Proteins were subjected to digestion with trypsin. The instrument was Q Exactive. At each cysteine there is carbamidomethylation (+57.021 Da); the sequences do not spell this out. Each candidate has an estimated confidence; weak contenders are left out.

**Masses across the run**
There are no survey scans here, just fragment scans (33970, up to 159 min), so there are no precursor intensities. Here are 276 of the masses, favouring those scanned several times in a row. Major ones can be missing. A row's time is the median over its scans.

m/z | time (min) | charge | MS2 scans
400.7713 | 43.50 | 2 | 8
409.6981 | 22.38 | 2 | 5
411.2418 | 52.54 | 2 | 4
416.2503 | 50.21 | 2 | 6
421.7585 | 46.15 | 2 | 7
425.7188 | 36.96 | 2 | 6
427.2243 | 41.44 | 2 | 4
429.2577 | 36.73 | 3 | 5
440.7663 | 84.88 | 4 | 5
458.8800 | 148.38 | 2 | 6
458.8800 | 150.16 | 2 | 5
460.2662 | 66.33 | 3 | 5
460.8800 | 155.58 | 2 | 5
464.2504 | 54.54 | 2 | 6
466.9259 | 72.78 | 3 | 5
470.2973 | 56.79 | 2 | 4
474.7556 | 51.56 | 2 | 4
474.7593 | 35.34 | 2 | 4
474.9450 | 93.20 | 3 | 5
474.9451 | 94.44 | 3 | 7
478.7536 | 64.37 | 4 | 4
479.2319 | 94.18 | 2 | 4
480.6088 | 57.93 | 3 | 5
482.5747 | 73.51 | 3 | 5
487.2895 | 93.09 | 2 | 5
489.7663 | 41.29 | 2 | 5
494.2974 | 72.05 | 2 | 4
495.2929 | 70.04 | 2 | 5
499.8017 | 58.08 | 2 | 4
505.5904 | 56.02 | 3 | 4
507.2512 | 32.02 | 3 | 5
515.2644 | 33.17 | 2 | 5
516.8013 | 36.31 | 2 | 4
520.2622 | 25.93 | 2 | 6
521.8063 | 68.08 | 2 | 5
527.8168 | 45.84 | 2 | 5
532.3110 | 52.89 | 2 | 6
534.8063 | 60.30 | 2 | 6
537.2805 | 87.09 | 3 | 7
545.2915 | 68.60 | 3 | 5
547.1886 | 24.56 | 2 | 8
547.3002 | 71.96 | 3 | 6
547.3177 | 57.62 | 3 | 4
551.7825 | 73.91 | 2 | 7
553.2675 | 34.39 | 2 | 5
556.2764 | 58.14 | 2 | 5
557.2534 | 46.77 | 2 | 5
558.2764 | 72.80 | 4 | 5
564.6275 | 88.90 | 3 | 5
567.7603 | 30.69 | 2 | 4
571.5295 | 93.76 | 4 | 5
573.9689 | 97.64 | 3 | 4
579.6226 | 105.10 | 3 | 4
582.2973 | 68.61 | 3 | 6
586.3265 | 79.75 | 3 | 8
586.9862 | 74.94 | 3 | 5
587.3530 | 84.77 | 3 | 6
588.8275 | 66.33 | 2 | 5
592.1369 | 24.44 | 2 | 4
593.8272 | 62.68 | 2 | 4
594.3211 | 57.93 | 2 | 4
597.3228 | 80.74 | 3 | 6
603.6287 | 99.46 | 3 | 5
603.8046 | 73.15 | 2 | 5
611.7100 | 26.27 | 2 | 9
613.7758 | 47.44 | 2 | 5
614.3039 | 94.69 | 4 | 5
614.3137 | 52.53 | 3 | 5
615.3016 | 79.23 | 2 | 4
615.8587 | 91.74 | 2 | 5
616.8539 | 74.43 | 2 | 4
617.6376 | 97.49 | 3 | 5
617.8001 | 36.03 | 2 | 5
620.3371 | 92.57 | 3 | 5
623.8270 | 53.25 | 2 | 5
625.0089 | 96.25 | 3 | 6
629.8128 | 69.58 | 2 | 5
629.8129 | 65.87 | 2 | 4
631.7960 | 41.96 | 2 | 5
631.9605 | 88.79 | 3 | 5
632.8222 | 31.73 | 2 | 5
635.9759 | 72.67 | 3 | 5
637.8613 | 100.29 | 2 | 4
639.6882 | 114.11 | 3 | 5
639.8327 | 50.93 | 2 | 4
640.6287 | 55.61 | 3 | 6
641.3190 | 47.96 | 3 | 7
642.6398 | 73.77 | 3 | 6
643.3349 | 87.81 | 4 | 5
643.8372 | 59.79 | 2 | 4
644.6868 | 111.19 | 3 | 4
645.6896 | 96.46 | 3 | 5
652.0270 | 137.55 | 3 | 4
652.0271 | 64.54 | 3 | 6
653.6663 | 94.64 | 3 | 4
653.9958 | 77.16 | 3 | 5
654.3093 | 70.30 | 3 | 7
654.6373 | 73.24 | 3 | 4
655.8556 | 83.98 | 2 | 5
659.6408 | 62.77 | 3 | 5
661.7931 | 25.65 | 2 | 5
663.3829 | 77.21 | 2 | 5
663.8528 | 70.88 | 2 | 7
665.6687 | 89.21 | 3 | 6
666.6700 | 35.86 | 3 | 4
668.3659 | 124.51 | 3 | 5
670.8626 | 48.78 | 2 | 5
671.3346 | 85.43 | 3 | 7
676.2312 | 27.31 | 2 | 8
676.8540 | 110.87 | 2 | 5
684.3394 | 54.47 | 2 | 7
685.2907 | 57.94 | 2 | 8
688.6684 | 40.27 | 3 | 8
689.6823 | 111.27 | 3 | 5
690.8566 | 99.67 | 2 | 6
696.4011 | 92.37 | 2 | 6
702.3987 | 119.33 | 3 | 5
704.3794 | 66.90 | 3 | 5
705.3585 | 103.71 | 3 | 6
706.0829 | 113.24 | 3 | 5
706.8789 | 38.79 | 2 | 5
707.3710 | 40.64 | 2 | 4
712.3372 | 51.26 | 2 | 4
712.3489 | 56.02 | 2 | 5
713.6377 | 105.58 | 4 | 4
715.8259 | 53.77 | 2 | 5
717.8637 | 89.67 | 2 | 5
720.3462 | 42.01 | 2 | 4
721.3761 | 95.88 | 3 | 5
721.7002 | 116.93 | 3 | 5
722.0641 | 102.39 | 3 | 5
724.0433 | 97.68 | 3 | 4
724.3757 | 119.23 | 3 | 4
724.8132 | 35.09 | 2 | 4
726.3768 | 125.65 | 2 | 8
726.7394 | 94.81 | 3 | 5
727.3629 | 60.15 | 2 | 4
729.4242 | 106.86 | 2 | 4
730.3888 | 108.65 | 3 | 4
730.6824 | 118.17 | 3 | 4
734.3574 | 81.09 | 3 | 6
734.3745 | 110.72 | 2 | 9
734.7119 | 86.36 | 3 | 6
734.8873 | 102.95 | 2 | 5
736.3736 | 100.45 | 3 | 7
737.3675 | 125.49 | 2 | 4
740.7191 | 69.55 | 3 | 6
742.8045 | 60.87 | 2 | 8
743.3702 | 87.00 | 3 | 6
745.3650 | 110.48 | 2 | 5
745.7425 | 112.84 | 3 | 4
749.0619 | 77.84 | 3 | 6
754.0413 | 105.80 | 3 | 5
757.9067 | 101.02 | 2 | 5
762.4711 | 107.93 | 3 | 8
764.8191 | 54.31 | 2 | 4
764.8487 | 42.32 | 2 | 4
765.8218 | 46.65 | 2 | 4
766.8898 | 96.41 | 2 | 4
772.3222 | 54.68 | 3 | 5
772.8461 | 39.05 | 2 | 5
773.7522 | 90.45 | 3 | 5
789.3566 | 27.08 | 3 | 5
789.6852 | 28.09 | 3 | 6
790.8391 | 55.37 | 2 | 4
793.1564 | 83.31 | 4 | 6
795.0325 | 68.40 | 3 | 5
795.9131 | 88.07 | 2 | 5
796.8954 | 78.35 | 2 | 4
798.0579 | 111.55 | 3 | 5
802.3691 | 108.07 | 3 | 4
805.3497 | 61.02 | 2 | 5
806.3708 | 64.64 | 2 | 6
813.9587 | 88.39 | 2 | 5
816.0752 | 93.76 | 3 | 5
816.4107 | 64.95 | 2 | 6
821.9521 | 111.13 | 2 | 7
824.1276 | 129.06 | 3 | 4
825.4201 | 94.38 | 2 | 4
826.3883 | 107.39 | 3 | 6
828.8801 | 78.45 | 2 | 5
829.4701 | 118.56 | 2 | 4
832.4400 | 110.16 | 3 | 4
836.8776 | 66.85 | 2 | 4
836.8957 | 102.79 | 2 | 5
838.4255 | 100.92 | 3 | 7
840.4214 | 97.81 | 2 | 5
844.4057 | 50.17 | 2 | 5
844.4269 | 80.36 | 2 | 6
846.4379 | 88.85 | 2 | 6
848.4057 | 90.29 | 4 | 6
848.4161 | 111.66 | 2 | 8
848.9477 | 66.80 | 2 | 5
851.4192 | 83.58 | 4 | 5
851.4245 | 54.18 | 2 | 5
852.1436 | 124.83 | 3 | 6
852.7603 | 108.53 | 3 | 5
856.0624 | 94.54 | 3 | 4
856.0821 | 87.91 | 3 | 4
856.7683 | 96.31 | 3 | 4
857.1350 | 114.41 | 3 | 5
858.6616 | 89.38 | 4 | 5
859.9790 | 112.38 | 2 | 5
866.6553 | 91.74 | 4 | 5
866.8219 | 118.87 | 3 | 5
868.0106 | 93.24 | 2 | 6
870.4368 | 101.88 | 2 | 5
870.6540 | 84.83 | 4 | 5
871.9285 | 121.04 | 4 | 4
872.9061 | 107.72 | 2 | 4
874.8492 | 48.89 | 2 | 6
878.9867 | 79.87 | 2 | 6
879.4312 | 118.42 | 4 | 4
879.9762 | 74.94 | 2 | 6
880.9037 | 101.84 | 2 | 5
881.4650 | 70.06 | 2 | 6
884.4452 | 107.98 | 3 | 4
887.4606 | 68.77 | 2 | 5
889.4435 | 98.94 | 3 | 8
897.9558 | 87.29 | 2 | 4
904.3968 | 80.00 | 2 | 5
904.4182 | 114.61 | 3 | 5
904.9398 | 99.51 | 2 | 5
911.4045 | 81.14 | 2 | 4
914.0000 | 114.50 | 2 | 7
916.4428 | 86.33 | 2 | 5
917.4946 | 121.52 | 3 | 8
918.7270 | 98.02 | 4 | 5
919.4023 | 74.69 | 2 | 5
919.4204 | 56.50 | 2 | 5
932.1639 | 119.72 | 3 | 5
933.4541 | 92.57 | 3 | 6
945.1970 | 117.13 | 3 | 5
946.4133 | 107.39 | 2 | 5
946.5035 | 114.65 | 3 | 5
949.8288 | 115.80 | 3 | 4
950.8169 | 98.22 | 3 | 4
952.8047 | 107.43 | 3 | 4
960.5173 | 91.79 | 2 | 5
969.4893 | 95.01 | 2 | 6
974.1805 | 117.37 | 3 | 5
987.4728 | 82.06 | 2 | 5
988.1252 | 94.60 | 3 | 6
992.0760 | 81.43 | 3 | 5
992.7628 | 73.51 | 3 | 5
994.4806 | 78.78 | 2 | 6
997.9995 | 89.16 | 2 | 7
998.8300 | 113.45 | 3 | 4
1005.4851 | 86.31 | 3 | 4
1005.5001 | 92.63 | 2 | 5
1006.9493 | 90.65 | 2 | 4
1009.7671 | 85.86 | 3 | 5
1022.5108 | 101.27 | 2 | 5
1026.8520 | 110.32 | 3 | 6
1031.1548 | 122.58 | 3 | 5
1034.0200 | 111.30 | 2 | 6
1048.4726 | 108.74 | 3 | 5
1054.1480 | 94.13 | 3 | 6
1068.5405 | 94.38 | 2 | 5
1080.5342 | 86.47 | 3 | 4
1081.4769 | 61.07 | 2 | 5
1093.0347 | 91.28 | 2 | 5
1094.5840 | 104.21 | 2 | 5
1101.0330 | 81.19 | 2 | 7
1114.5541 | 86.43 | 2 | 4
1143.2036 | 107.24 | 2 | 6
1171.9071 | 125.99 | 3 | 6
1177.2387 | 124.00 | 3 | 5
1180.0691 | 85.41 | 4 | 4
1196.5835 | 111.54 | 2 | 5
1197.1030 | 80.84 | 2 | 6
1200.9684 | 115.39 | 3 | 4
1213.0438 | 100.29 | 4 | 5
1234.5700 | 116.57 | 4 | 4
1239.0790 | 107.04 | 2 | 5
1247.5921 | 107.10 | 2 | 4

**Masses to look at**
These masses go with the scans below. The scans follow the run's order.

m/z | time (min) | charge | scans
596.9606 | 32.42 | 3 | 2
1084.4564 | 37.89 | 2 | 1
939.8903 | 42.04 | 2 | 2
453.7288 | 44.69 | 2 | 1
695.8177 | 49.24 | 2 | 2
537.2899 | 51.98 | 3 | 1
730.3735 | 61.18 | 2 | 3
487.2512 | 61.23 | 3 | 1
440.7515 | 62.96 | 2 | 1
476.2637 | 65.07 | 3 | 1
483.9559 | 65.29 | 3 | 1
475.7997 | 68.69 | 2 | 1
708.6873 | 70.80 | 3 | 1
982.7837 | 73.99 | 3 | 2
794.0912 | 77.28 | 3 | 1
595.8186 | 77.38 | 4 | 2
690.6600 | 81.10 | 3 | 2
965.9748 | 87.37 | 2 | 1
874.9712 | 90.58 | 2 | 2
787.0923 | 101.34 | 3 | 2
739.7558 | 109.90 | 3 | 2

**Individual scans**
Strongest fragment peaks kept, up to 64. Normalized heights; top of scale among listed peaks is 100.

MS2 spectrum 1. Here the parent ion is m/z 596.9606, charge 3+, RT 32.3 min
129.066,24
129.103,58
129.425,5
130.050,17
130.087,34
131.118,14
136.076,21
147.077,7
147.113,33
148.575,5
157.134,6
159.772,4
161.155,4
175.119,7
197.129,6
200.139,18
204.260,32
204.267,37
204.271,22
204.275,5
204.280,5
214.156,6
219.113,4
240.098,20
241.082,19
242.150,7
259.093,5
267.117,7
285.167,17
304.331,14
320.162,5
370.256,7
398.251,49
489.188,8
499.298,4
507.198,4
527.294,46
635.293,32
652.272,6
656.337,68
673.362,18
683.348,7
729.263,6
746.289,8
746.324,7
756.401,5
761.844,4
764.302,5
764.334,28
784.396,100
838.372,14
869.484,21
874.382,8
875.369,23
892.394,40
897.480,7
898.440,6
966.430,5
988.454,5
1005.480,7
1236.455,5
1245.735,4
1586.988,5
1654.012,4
Proposed sequence: RQIEEQLQECRGDK (0.99)
Peak labels: {"y1-H2O+": 129.103, "y1-NH3+": 130.087, "y1+": 147.113, "int QI-CO": 214.156, "int EE-H2O": 241.082, "int QI": 242.150, "int EE": 259.093, "b2+": 285.167, "b5-NH3++": 320.162, "a3+": 370.256, "b3+": 398.251, "int CRGD": 489.188, "a4+": 499.298, "b4+": 527.294, "y5+": 635.293, "b5+": 656.337, "y6-H2O+": 746.324, "a6+": 756.401, "y6+": 764.334, "b6+": 784.396, "a7+": 869.484, "y7-H2O+": 874.382, "y7-NH3+": 875.369, "y7+": 892.394, "b7+": 897.480, "y8-NH3+": 988.454, "y8+": 1005.480}

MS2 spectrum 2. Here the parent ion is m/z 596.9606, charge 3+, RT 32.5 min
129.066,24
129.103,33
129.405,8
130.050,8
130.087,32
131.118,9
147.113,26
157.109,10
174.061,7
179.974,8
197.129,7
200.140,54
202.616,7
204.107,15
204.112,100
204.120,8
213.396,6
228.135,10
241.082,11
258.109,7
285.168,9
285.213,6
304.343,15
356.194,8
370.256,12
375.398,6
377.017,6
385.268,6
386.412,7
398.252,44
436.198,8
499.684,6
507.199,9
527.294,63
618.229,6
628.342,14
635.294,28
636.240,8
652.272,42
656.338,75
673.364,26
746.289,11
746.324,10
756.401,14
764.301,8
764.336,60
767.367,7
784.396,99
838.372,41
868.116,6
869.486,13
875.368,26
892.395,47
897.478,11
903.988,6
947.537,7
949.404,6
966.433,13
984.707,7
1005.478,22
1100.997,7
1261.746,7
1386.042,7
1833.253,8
The same precursor as scan 1 and at about the same time. Recurring here: scan 1's b5+, b6+, b7+, y1+, y5+, y6+, y7+ and y8+.
Proposed sequence: RQIEEQLQECRGDK (0.99)
Peak labels: {"y1-H2O+": 129.103, "y1-NH3+": 130.087, "y1+": 147.113, "int EQ": 258.109, "b2+": 285.168, "a3+": 370.256, "b3+": 398.252, "b4+": 527.294, "a5+": 628.342, "y5+": 635.294, "b5+": 656.338, "y6-H2O+": 746.324, "a6+": 756.401, "y6+": 764.336, "b6-NH3+": 767.367, "b6+": 784.396, "a7+": 869.486, "y7-NH3+": 875.368, "y7+": 892.395, "b7+": 897.478, "y8+": 1005.478}

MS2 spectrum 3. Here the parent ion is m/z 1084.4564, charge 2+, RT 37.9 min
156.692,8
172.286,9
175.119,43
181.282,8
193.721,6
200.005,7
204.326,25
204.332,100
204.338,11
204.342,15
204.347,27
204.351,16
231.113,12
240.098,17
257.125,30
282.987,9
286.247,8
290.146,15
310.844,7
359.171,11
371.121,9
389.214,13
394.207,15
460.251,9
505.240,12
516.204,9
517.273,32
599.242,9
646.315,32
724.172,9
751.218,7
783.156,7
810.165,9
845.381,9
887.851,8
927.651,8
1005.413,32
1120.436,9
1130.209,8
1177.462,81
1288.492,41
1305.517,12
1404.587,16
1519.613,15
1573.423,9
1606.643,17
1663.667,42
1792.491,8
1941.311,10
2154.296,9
Proposed sequence: no reliable match

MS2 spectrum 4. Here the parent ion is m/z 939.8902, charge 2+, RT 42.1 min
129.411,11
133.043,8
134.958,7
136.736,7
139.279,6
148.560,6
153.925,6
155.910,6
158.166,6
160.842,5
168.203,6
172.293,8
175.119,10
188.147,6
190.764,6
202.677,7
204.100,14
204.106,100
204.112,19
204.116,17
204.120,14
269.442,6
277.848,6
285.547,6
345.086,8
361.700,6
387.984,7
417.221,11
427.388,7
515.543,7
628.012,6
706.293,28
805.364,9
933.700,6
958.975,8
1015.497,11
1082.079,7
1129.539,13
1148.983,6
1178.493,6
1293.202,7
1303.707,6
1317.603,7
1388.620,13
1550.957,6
Proposed sequence: DSCQGDSGGPLVCEANGR (0.90)
Peak labels: {"imm C(cam)": 133.043, "y1+": 175.119, "b3-H2O+": 345.086, "y4+": 417.221, "y6+": 706.293, "y7+": 805.364, "y9+": 1015.497, "y11+": 1129.539, "y14+": 1388.620}

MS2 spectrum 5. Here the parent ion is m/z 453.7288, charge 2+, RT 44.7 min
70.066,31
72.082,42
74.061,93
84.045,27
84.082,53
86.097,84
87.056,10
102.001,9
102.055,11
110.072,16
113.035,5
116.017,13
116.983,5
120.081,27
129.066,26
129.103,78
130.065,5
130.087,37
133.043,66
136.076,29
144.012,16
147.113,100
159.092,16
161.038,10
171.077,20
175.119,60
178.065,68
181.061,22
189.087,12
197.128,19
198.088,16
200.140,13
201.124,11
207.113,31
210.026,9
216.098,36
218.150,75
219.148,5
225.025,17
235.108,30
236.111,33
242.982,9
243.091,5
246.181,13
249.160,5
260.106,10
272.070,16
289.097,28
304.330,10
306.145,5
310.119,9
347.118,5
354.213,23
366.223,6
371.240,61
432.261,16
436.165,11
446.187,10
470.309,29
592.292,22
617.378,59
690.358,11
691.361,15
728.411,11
Proposed sequence: TNVCWVK (0.90)
Peak labels: {"imm V": 72.082, "a1+": 74.061, "imm K-NH3": 84.082, "imm N": 87.056, "y1-H2O+": 129.103, "y1-NH3+": 130.087, "imm C(cam)": 133.043, "y1+": 147.113, "imm W": 159.092, "b2-H2O+": 198.088, "b2+": 216.098, "y2+": 246.181, "y3+": 432.261, "int VCW": 446.187, "y4+": 592.292, "y5+": 691.361}
Probable second peptide in the scan: CQFVPVR (2+), giving y1+ 175.119, b2+ 289.097, y3+ 371.240, b3+ 436.165, y4+ 470.309, y5+ 617.378

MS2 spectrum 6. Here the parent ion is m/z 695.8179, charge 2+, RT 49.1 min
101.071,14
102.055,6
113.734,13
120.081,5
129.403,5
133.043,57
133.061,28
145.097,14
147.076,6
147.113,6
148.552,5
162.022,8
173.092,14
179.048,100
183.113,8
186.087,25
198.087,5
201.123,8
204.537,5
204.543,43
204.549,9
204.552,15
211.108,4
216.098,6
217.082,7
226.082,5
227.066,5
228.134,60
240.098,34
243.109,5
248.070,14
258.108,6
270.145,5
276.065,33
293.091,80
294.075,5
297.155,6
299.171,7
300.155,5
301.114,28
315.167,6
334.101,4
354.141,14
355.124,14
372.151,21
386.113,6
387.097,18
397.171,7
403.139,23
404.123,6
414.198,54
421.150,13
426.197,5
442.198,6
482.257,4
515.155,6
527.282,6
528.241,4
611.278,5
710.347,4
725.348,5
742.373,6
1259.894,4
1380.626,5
Proposed sequence: INADINTVEQNC (0.99)
Peak labels: {"imm Q": 101.071, "imm E": 102.055, "imm C(cam)": 133.043, "y1+": 179.048, "b2-NH3+": 211.108, "b2+": 228.134, "y2-NH3+": 276.065, "y2+": 293.091, "int NTV-H2O": 297.155, "b3+": 299.171, "int ADI": 300.155, "int NAD": 301.114, "int NTV": 315.167, "int EQN-H2O": 354.141, "int EQN": 372.151, "b4-NH3+": 397.171, "y3-H2O+": 403.139, "y3-NH3+": 404.123, "b4+": 414.198, "y3+": 421.150, "b5+": 527.282, "b7-NH3+": 725.348, "b7+": 742.373}

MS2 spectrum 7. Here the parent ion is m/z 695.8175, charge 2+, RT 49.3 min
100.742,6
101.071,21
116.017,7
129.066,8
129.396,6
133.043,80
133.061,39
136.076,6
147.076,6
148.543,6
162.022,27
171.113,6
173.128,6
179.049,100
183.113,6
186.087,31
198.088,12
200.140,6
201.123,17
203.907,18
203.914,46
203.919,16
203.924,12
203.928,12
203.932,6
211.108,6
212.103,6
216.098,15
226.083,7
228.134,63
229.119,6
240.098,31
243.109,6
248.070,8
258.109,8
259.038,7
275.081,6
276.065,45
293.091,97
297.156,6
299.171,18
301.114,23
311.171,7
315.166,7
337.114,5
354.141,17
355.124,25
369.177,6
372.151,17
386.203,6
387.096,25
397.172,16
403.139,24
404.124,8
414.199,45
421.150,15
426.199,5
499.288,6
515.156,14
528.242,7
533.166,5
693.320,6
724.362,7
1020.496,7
The same precursor as scan 6 and at about the same time. Recurring here: that scan's b2+, b3+, b4+, y1+, y2+ and y3+.
Proposed sequence: INADINTVEQNC (0.99)
Peak labels: {"imm Q": 101.071, "imm C(cam)": 133.043, "y1+": 179.049, "a2+": 200.140, "b2-NH3+": 211.108, "b2+": 228.134, "y2-H2O+": 275.081, "y2-NH3+": 276.065, "y2+": 293.091, "int NTV-H2O": 297.156, "b3+": 299.171, "int NAD": 301.114, "int NTV": 315.166, "int EQN-H2O": 354.141, "int EQN": 372.151, "a4+": 386.203, "b4-NH3+": 397.172, "y3-H2O+": 403.139, "y3-NH3+": 404.124, "b4+": 414.199, "y3+": 421.150, "y4-NH3+": 533.166, "b7-H2O+": 724.362}

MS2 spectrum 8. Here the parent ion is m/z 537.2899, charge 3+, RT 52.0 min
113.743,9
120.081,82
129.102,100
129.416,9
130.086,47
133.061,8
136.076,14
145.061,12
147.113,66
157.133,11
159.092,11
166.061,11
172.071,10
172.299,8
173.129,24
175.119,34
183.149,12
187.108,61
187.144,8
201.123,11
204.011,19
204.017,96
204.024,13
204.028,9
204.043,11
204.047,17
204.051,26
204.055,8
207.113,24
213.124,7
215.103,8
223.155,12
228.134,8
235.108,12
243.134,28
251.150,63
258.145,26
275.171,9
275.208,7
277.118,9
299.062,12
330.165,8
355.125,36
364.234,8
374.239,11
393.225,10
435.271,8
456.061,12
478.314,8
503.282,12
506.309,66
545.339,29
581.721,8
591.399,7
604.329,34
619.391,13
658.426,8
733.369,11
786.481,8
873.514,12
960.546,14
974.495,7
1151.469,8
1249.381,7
Proposed sequence: LHLAALSGNETEVQK (0.99)
Peak labels: {"y1-H2O+": 129.102, "y1-NH3+": 130.086, "y1+": 147.113, "a2+": 223.155, "b2+": 251.150, "y2-NH3+": 258.145, "y2+": 275.171, "int TEV": 330.165, "b3+": 364.234, "y3+": 374.239, "int HLAA": 393.225, "b4+": 435.271, "a5+": 478.314, "y4+": 503.282, "b5+": 506.309, "a6+": 591.399, "y5+": 604.329, "b6+": 619.391, "y6+": 733.369}

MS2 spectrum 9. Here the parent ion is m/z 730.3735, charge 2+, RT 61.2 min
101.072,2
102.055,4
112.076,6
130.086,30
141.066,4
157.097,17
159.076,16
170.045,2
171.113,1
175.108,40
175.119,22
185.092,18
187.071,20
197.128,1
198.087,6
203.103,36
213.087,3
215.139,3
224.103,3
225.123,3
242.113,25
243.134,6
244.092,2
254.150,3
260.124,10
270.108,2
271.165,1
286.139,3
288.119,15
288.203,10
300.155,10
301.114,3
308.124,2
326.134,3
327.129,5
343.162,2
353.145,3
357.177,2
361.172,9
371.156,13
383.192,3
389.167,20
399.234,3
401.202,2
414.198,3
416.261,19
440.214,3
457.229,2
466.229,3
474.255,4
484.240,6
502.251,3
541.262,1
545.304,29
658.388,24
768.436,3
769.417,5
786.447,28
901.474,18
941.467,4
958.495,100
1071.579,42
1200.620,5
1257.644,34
Proposed sequence: TTGELGDQIEQLR (0.99)
Peak labels: {"imm Q": 101.072, "imm E": 102.055, "int TG-H2O": 141.066, "int TG": 159.076, "int LG": 171.113, "a2+": 175.108, "y1+": 175.119, "b2-H2O+": 185.092, "int GE": 187.071, "b2+": 203.103, "int EL-CO": 215.139, "int EL-H2O": 225.123, "b3-H2O+": 242.113, "int EL": 243.134, "int DQ": 244.092, "b3+": 260.124, "int TGE-H2O": 270.108, "int LGD": 286.139, "int TGE": 288.119, "y2+": 288.203, "int GEL": 300.155, "int GDQ": 301.114, "int DQI": 357.177, "a4+": 361.172, "b4-H2O+": 371.156, "b4+": 389.167, "y3-NH3+": 399.234, "int TGEL": 401.202, "int LGDQ": 414.198, "y3+": 416.261, "a5+": 474.255, "b5-H2O+": 484.240, "b5+": 502.251, "b6-H2O+": 541.262, "y4+": 545.304, "y5+": 658.388, "y6-H2O+": 768.436, "y6-NH3+": 769.417, "y6+": 786.447, "y7+": 901.474, "y8-NH3+": 941.467, "y8+": 958.495, "y9+": 1071.579, "y10+": 1200.620, "y11+": 1257.644}

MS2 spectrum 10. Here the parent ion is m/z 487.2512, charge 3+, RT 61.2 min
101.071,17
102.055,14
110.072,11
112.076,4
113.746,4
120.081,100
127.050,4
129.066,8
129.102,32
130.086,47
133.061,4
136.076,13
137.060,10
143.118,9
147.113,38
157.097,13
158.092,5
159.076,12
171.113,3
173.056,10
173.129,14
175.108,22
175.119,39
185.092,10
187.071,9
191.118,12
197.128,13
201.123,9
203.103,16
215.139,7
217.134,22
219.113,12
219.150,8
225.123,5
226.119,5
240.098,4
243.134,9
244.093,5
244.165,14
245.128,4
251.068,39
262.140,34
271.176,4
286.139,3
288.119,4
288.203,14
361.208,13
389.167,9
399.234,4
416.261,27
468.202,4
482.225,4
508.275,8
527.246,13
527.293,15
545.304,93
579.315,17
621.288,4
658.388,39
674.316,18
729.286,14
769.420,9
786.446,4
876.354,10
The same neutral mass as scan 9, at another charge and at about the same time. The peaks in common include scan 9's b2+, b4+, y1+, y2+, y3+, y4+, y5+ and y6+.
Proposed sequence: TTGELGDQIEQLR (0.99)
Peak labels: {"imm Q": 101.071, "imm E": 102.055, "y1-NH3+": 158.092, "a2+": 175.108, "y1+": 175.119, "b2-H2O+": 185.092, "b2+": 203.103, "y2-NH3+": 271.176, "int LGD": 286.139, "int TGE": 288.119, "y2+": 288.203, "b4+": 389.167, "y3-NH3+": 399.234, "y3+": 416.261, "y4-H2O+": 527.293, "y4+": 545.304, "y5+": 658.388, "y6-NH3+": 769.420, "y6+": 786.446}

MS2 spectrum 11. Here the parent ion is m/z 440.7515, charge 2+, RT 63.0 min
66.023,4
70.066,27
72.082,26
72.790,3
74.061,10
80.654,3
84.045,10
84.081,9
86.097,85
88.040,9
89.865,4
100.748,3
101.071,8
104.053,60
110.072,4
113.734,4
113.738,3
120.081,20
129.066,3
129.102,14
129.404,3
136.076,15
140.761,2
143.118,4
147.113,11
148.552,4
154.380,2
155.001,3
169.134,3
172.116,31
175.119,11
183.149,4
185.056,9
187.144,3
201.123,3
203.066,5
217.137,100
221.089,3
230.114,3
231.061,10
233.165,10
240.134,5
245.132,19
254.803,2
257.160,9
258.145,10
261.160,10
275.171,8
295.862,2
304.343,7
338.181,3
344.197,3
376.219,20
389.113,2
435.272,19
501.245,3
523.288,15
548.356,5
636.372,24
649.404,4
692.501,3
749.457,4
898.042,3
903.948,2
Proposed sequence: MLLFTQK (0.99)
Peak labels: {"imm T": 74.061, "imm Q-NH3": 84.045, "imm K-NH3": 84.081, "imm L/I": 86.097, "imm Q": 101.071, "imm M": 104.053, "imm F": 120.081, "y1-H2O+": 129.102, "y1+": 147.113, "a2+": 217.137, "int TQ": 230.114, "int LF-CO": 233.165, "b2+": 245.132, "y2-H2O+": 257.160, "y2-NH3+": 258.145, "int LF": 261.160, "y2+": 275.171, "y3+": 376.219, "y4+": 523.288, "y5+": 636.372, "y6+": 749.457}

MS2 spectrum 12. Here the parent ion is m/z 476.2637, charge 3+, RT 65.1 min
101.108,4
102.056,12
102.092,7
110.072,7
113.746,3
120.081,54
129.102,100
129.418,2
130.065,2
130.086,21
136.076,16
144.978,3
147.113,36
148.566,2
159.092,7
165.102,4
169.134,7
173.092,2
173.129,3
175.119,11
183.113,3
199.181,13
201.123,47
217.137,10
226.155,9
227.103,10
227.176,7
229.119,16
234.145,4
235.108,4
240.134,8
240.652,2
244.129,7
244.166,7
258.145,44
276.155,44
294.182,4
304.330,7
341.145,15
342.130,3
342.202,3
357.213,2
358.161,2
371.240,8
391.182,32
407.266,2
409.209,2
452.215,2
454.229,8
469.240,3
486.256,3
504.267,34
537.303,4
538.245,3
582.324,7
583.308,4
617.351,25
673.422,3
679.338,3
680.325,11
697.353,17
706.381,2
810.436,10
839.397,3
Proposed sequence: DLKPENLLIDEK (0.99)
Peak labels: {"imm K": 101.108, "imm E": 102.056, "y1-H2O+": 129.102, "y1-NH3+": 130.086, "y1+": 147.113, "int LL-CO": 199.181, "a2+": 201.123, "int KP": 226.155, "int PE": 227.103, "int LL": 227.176, "b2+": 229.119, "y2-H2O+": 258.145, "y2+": 276.155, "int PEN": 341.145, "int LID": 342.202, "b3+": 357.213, "int IDE": 358.161, "y3+": 391.182, "int PENL": 454.229, "int KPEN": 469.240, "y4-H2O+": 486.256, "y4+": 504.267, "b5+": 583.308, "y5+": 617.351, "b6-H2O+": 679.338, "b6-NH3+": 680.325, "b6+": 697.353, "b7+": 810.436}

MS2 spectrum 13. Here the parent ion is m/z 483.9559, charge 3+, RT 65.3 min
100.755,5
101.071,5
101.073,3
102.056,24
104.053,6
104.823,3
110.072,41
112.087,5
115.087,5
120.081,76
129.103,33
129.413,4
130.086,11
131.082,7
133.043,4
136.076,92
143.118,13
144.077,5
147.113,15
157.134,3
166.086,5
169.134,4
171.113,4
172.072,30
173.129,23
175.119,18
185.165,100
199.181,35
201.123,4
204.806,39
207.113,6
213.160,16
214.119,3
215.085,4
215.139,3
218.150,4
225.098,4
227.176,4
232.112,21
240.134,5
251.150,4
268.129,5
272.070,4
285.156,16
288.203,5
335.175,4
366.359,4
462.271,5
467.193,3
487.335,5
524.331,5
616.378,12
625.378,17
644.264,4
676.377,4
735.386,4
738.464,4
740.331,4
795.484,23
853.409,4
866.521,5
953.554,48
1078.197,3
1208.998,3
Proposed sequence: LVNGISAGLTHVIR (0.99)
Peak labels: {"imm H": 110.072, "imm R-NH3": 112.087, "y1+": 175.119, "a2+": 185.165, "b2+": 213.160, "int NGI": 285.156, "y2+": 288.203, "y4+": 524.331, "y5+": 625.378, "y6+": 738.464, "y7+": 795.484, "y8+": 866.521, "y9+": 953.554}

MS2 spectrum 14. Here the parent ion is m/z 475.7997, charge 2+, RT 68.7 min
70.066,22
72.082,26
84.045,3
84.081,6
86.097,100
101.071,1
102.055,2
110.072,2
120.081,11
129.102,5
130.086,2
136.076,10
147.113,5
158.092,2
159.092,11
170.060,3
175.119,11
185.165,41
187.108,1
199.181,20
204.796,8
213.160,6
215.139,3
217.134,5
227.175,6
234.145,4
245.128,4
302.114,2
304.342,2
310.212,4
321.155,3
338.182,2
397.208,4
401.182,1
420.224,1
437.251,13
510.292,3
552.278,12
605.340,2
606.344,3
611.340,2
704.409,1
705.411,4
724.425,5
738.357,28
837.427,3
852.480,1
Proposed sequence: LILTLYSK (0.99)
Peak labels: {"imm K-NH3": 84.081, "imm L/I": 86.097, "y1-H2O+": 129.102, "y1-NH3+": 130.086, "imm Y": 136.076, "y1+": 147.113, "a2+": 199.181, "b2+": 227.175, "y2+": 234.145, "y3+": 397.208, "y4+": 510.292, "y5+": 611.340, "y6+": 724.425}

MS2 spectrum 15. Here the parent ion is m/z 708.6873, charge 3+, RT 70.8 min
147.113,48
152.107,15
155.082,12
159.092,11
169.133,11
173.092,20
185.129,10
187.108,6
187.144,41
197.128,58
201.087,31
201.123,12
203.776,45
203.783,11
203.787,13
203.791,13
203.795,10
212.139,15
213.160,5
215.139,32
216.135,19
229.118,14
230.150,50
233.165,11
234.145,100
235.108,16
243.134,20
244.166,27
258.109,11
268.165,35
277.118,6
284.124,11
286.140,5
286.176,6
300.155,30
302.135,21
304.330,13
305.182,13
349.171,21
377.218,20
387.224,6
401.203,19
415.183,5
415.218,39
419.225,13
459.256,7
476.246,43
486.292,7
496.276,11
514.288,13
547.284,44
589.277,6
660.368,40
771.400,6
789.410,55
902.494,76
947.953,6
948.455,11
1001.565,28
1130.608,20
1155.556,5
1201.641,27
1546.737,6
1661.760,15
Proposed sequence: TKFEQEVSGRLEELEDSK (0.90)
Peak labels: {"y1+": 147.113, "b2-H2O+": 212.139, "y2-H2O+": 216.135, "b2+": 230.150, "y2+": 234.145, "y3+": 349.171, "b3+": 377.218, "y16++": 947.953, "y16++ iso1": 948.455}

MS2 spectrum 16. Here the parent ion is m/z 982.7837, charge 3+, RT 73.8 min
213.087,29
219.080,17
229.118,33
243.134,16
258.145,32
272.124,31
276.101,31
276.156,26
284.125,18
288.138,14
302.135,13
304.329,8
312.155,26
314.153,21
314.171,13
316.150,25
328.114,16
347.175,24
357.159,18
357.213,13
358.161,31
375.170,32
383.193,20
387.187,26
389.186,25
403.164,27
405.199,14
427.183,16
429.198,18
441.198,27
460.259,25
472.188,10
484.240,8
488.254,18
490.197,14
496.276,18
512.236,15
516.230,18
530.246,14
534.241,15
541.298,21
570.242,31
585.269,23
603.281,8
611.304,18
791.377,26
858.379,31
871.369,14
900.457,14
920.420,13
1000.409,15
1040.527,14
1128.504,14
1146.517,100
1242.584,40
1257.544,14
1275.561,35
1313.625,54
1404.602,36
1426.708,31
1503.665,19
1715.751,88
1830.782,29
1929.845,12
Proposed sequence: LSMGVDLEATVDPDVEEPEEKEEEEK (0.99)
Peak labels: {"int DP": 213.087, "int SM": 219.080, "int DL": 229.118, "int LE": 243.134, "y2-H2O+": 258.145, "int GVD": 272.124, "int SMG": 276.101, "y2+": 276.156, "int EAT-H2O": 284.125, "int MGV": 288.138, "int EAT": 302.135, "int VDP": 312.155, "b3-H2O+": 314.153, "int LEA": 314.171, "int TVD": 316.150, "int DPD": 328.114, "int DLE": 358.161, "int SMGV": 375.170, "y3-H2O+": 387.187, "b4+": 389.186, "int MGVD": 403.164, "y3+": 405.199, "int VDPD": 427.183, "int DLEA": 429.198, "int PDVE": 441.198, "a5+": 460.259, "int PEEK": 484.240, "b5+": 488.254, "y4-H2O+": 516.230, "y4+": 534.241, "int PDVEE": 570.242, "b6-H2O+": 585.269, "b6+": 603.281, "y6+": 791.377, "y14++": 858.379, "y7+": 920.420, "y9-H2O+": 1128.504, "y9+": 1146.517, "y10-H2O+": 1257.544, "y10+": 1275.561, "y11+": 1404.602, "y12+": 1503.665, "y14+": 1715.751, "y15+": 1830.782, "y16+": 1929.845}

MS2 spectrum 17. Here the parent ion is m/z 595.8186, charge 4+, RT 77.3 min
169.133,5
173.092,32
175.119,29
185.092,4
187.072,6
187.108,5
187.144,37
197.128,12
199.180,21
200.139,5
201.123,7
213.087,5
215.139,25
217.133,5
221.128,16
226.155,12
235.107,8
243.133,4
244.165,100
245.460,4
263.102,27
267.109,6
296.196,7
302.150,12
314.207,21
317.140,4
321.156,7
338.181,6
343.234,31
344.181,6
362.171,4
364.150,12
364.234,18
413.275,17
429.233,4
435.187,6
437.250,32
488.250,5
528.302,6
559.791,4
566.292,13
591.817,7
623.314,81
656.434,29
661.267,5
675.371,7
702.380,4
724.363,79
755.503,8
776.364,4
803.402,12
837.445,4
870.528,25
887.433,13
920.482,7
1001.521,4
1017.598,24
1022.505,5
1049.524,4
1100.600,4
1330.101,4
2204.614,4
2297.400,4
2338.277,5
Proposed sequence: ILHEAEGHIVTLETLTGEVYR (0.90)
Peak labels: {"y1+": 175.119, "a2+": 199.180, "int IVT-H2O": 296.196, "int IVT": 314.207, "y2-NH3+": 321.156, "y2+": 338.181, "int TLE": 344.181, "b3+": 364.234, "y3+": 437.250, "y4+": 566.292, "b11-H2O++": 591.817, "y5+": 623.314, "y6+": 724.363, "y7+": 837.445, "b8+": 887.433, "y8-H2O+": 920.482, "y9-H2O+": 1049.524}
Probable second peptide in the scan: ATFDVTLVVPK (2+), giving b2+ 173.092, y2+ 244.165, y3+ 343.234, b4+ 435.187, y6+ 656.434, y7+ 755.503, y8+ 870.528, y9+ 1017.598

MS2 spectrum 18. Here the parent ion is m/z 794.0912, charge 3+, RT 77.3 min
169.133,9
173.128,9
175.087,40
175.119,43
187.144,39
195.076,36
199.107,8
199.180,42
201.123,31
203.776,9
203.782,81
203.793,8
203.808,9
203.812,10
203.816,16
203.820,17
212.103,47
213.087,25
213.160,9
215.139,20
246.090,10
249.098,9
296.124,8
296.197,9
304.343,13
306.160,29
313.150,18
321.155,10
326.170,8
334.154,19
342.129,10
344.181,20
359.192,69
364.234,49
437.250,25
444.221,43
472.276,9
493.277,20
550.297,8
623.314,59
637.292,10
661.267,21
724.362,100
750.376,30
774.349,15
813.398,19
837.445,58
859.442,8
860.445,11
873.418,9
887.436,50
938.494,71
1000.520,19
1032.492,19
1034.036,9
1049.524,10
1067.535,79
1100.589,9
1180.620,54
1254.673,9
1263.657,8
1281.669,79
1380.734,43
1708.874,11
The same neutral mass as scan 17, in a different charge state and at about the same time. The peaks in common include that scan's b3+, b8+, y1+, y3+, y5+, y6+ and y7+.
Proposed sequence: ILHEAEGHIVTLETLTGEVYR (0.99)
Peak labels: {"int VT-CO": 173.128, "y1+": 175.119, "int TL-CO": 187.144, "a2+": 199.180, "int VT": 201.123, "int IV": 213.160, "int TL": 215.139, "y2-NH3+": 321.155, "int TLE-H2O": 326.170, "int TLE": 344.181, "b3+": 364.234, "y3+": 437.250, "b8++": 444.221, "b4+": 493.277, "b10++": 550.297, "y5+": 623.314, "y6+": 724.362, "b7+": 750.376, "y7+": 837.445, "a8+": 859.442, "b8+": 887.436, "y8+": 938.494, "b9+": 1000.520, "y9-H2O+": 1049.524, "y9+": 1067.535, "y10+": 1180.620, "y11-H2O+": 1263.657, "y11+": 1281.669, "y12+": 1380.734}

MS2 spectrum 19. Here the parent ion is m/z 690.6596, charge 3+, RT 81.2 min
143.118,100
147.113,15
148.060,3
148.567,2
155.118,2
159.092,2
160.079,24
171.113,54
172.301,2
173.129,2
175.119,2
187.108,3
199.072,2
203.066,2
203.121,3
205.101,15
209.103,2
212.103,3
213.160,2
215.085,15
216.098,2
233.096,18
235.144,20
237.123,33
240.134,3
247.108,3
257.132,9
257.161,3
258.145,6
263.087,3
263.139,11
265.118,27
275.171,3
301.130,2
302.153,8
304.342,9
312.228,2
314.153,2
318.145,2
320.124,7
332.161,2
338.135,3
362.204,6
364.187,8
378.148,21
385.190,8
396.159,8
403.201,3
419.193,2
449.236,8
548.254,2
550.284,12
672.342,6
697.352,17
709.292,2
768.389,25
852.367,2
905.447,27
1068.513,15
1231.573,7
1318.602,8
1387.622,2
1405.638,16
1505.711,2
Proposed sequence: AVMTYVSSYYHAFTSSQK (0.99)
Peak labels: {"a2+": 143.118, "y1+": 147.113, "b2+": 171.113, "int VS": 187.108, "int MT-CO": 205.101, "int HA": 209.103, "int MT-H2O": 215.085, "int SQ": 216.098, "int MT": 233.096, "int YV-CO": 235.144, "int TY-CO": 237.123, "int TY-H2O": 247.108, "y2-H2O+": 257.161, "y2-NH3+": 258.145, "int YV": 263.139, "int TY": 265.118, "y2+": 275.171, "int YH": 301.130, "b3+": 302.153, "int VMT-H2O": 314.153, "int SSY-H2O": 320.124, "int VMT": 332.161, "int SSY": 338.135, "y3+": 362.204, "int TYV": 364.187, "int MTY-H2O": 378.148, "b4-H2O+": 385.190, "int MTY": 396.159, "b4+": 403.201, "y4+": 449.236, "b5-H2O+": 548.254, "y5+": 550.284, "y6+": 697.352, "y7+": 768.389, "y8+": 905.447, "y9+": 1068.513, "y10+": 1231.573, "y11+": 1318.602, "y12-H2O+": 1387.622, "y12+": 1405.638}

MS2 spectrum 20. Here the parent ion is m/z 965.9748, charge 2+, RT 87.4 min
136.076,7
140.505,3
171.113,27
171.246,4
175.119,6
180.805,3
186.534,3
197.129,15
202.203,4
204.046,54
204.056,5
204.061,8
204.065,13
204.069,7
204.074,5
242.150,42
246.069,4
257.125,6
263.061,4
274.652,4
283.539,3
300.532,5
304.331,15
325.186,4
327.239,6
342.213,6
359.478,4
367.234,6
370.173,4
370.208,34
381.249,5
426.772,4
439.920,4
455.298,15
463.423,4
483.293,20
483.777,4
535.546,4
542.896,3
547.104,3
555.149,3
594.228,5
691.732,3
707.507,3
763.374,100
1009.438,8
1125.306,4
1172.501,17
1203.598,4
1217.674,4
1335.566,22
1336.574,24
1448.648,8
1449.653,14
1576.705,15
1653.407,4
Proposed sequence: none found

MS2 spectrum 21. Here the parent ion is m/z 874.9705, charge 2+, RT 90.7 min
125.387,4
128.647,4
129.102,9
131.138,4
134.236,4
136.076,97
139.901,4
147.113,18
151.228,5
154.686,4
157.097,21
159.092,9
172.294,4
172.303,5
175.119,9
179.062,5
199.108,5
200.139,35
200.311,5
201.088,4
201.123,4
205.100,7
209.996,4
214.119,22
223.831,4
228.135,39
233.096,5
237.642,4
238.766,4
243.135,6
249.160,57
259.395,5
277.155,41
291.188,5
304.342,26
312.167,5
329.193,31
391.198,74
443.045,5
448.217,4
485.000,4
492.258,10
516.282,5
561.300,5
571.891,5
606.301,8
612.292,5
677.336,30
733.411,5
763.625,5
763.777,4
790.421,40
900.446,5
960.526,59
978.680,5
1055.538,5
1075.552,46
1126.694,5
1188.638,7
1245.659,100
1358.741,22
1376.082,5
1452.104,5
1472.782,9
Proposed sequence: YLNIGLDGIIANYPGR (0.99)
Peak labels: {"imm Y": 136.076, "y1+": 175.119, "int LN-CO": 200.139, "int LN": 228.135, "a2+": 249.160, "b2+": 277.155, "y3-NH3+": 312.167, "y3+": 329.193, "b3+": 391.198, "y4+": 492.258, "b5+": 561.300, "y5+": 606.301, "y6+": 677.336, "y7+": 790.421, "y9+": 960.526, "y10+": 1075.552, "y11+": 1188.638, "y12+": 1245.659, "y13+": 1358.741, "y14+": 1472.782}

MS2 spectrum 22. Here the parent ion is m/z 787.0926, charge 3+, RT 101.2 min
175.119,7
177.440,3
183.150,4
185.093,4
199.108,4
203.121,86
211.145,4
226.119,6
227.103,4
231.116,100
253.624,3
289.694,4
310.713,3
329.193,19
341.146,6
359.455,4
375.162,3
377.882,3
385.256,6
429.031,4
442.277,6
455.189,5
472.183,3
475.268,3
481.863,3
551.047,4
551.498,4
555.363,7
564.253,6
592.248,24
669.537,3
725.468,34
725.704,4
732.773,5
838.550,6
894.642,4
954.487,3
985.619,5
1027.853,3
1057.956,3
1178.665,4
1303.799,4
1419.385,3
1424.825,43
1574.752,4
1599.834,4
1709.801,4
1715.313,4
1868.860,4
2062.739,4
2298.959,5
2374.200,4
Proposed sequence: VMIPQDNHPEVNFIGLLIGPR (0.90)
Peak labels: {"y1+": 175.119, "int IP-CO": 183.150, "int PE-CO": 199.108, "a2+": 203.121, "int IP": 211.145, "int PQ": 226.119, "int PE": 227.103, "b2+": 231.116, "y3+": 329.193, "int PQD": 341.146, "y4+": 442.277, "int PQDN": 455.189, "y5+": 555.363, "int PQDNH": 592.248, "y7+": 725.468, "y8+": 838.550, "y9+": 985.619, "y13+": 1424.825}

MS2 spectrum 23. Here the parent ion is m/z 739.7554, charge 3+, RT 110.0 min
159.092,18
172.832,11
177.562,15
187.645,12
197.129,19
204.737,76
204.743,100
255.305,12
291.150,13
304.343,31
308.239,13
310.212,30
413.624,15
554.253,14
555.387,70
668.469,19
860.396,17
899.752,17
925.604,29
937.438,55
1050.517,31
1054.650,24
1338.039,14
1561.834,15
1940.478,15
Proposed sequence: DRNPPIDELIESGILPVLVK (0.90)
Peak labels: {"int LPV": 310.212, "y5+": 555.387, "y6+": 668.469, "y9+": 925.604, "b8+": 937.438, "b9+": 1050.517, "y10+": 1054.650}

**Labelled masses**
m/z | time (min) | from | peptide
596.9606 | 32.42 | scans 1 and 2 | RQIEEQLQECRGDK
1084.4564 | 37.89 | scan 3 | not assigned
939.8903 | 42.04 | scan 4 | DSCQGDSGGPLVCEANGR
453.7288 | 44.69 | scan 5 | TNVCWVK
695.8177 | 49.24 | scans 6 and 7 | INADINTVEQNC
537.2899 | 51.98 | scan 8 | LHLAALSGNETEVQK
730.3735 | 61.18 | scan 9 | TTGELGDQIEQLR
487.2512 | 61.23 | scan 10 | TTGELGDQIEQLR
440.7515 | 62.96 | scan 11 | MLLFTQK
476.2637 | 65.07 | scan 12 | DLKPENLLIDEK
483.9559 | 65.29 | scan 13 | LVNGISAGLTHVIR
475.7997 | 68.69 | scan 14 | LILTLYSK
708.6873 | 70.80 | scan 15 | TKFEQEVSGRLEELEDSK
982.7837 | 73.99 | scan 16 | LSMGVDLEATVDPDVEEPEEKEEEEK
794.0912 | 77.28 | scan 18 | ILHEAEGHIVTLETLTGEVYR
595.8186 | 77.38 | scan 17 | ILHEAEGHIVTLETLTGEVYR
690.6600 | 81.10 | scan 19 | AVMTYVSSYYHAFTSSQK
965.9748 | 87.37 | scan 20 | not assigned
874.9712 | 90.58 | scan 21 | YLNIGLDGIIANYPGR
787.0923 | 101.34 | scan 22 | VMIPQDNHPEVNFIGLLIGPR
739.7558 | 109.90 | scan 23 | DRNPPIDELIESGILPVLVK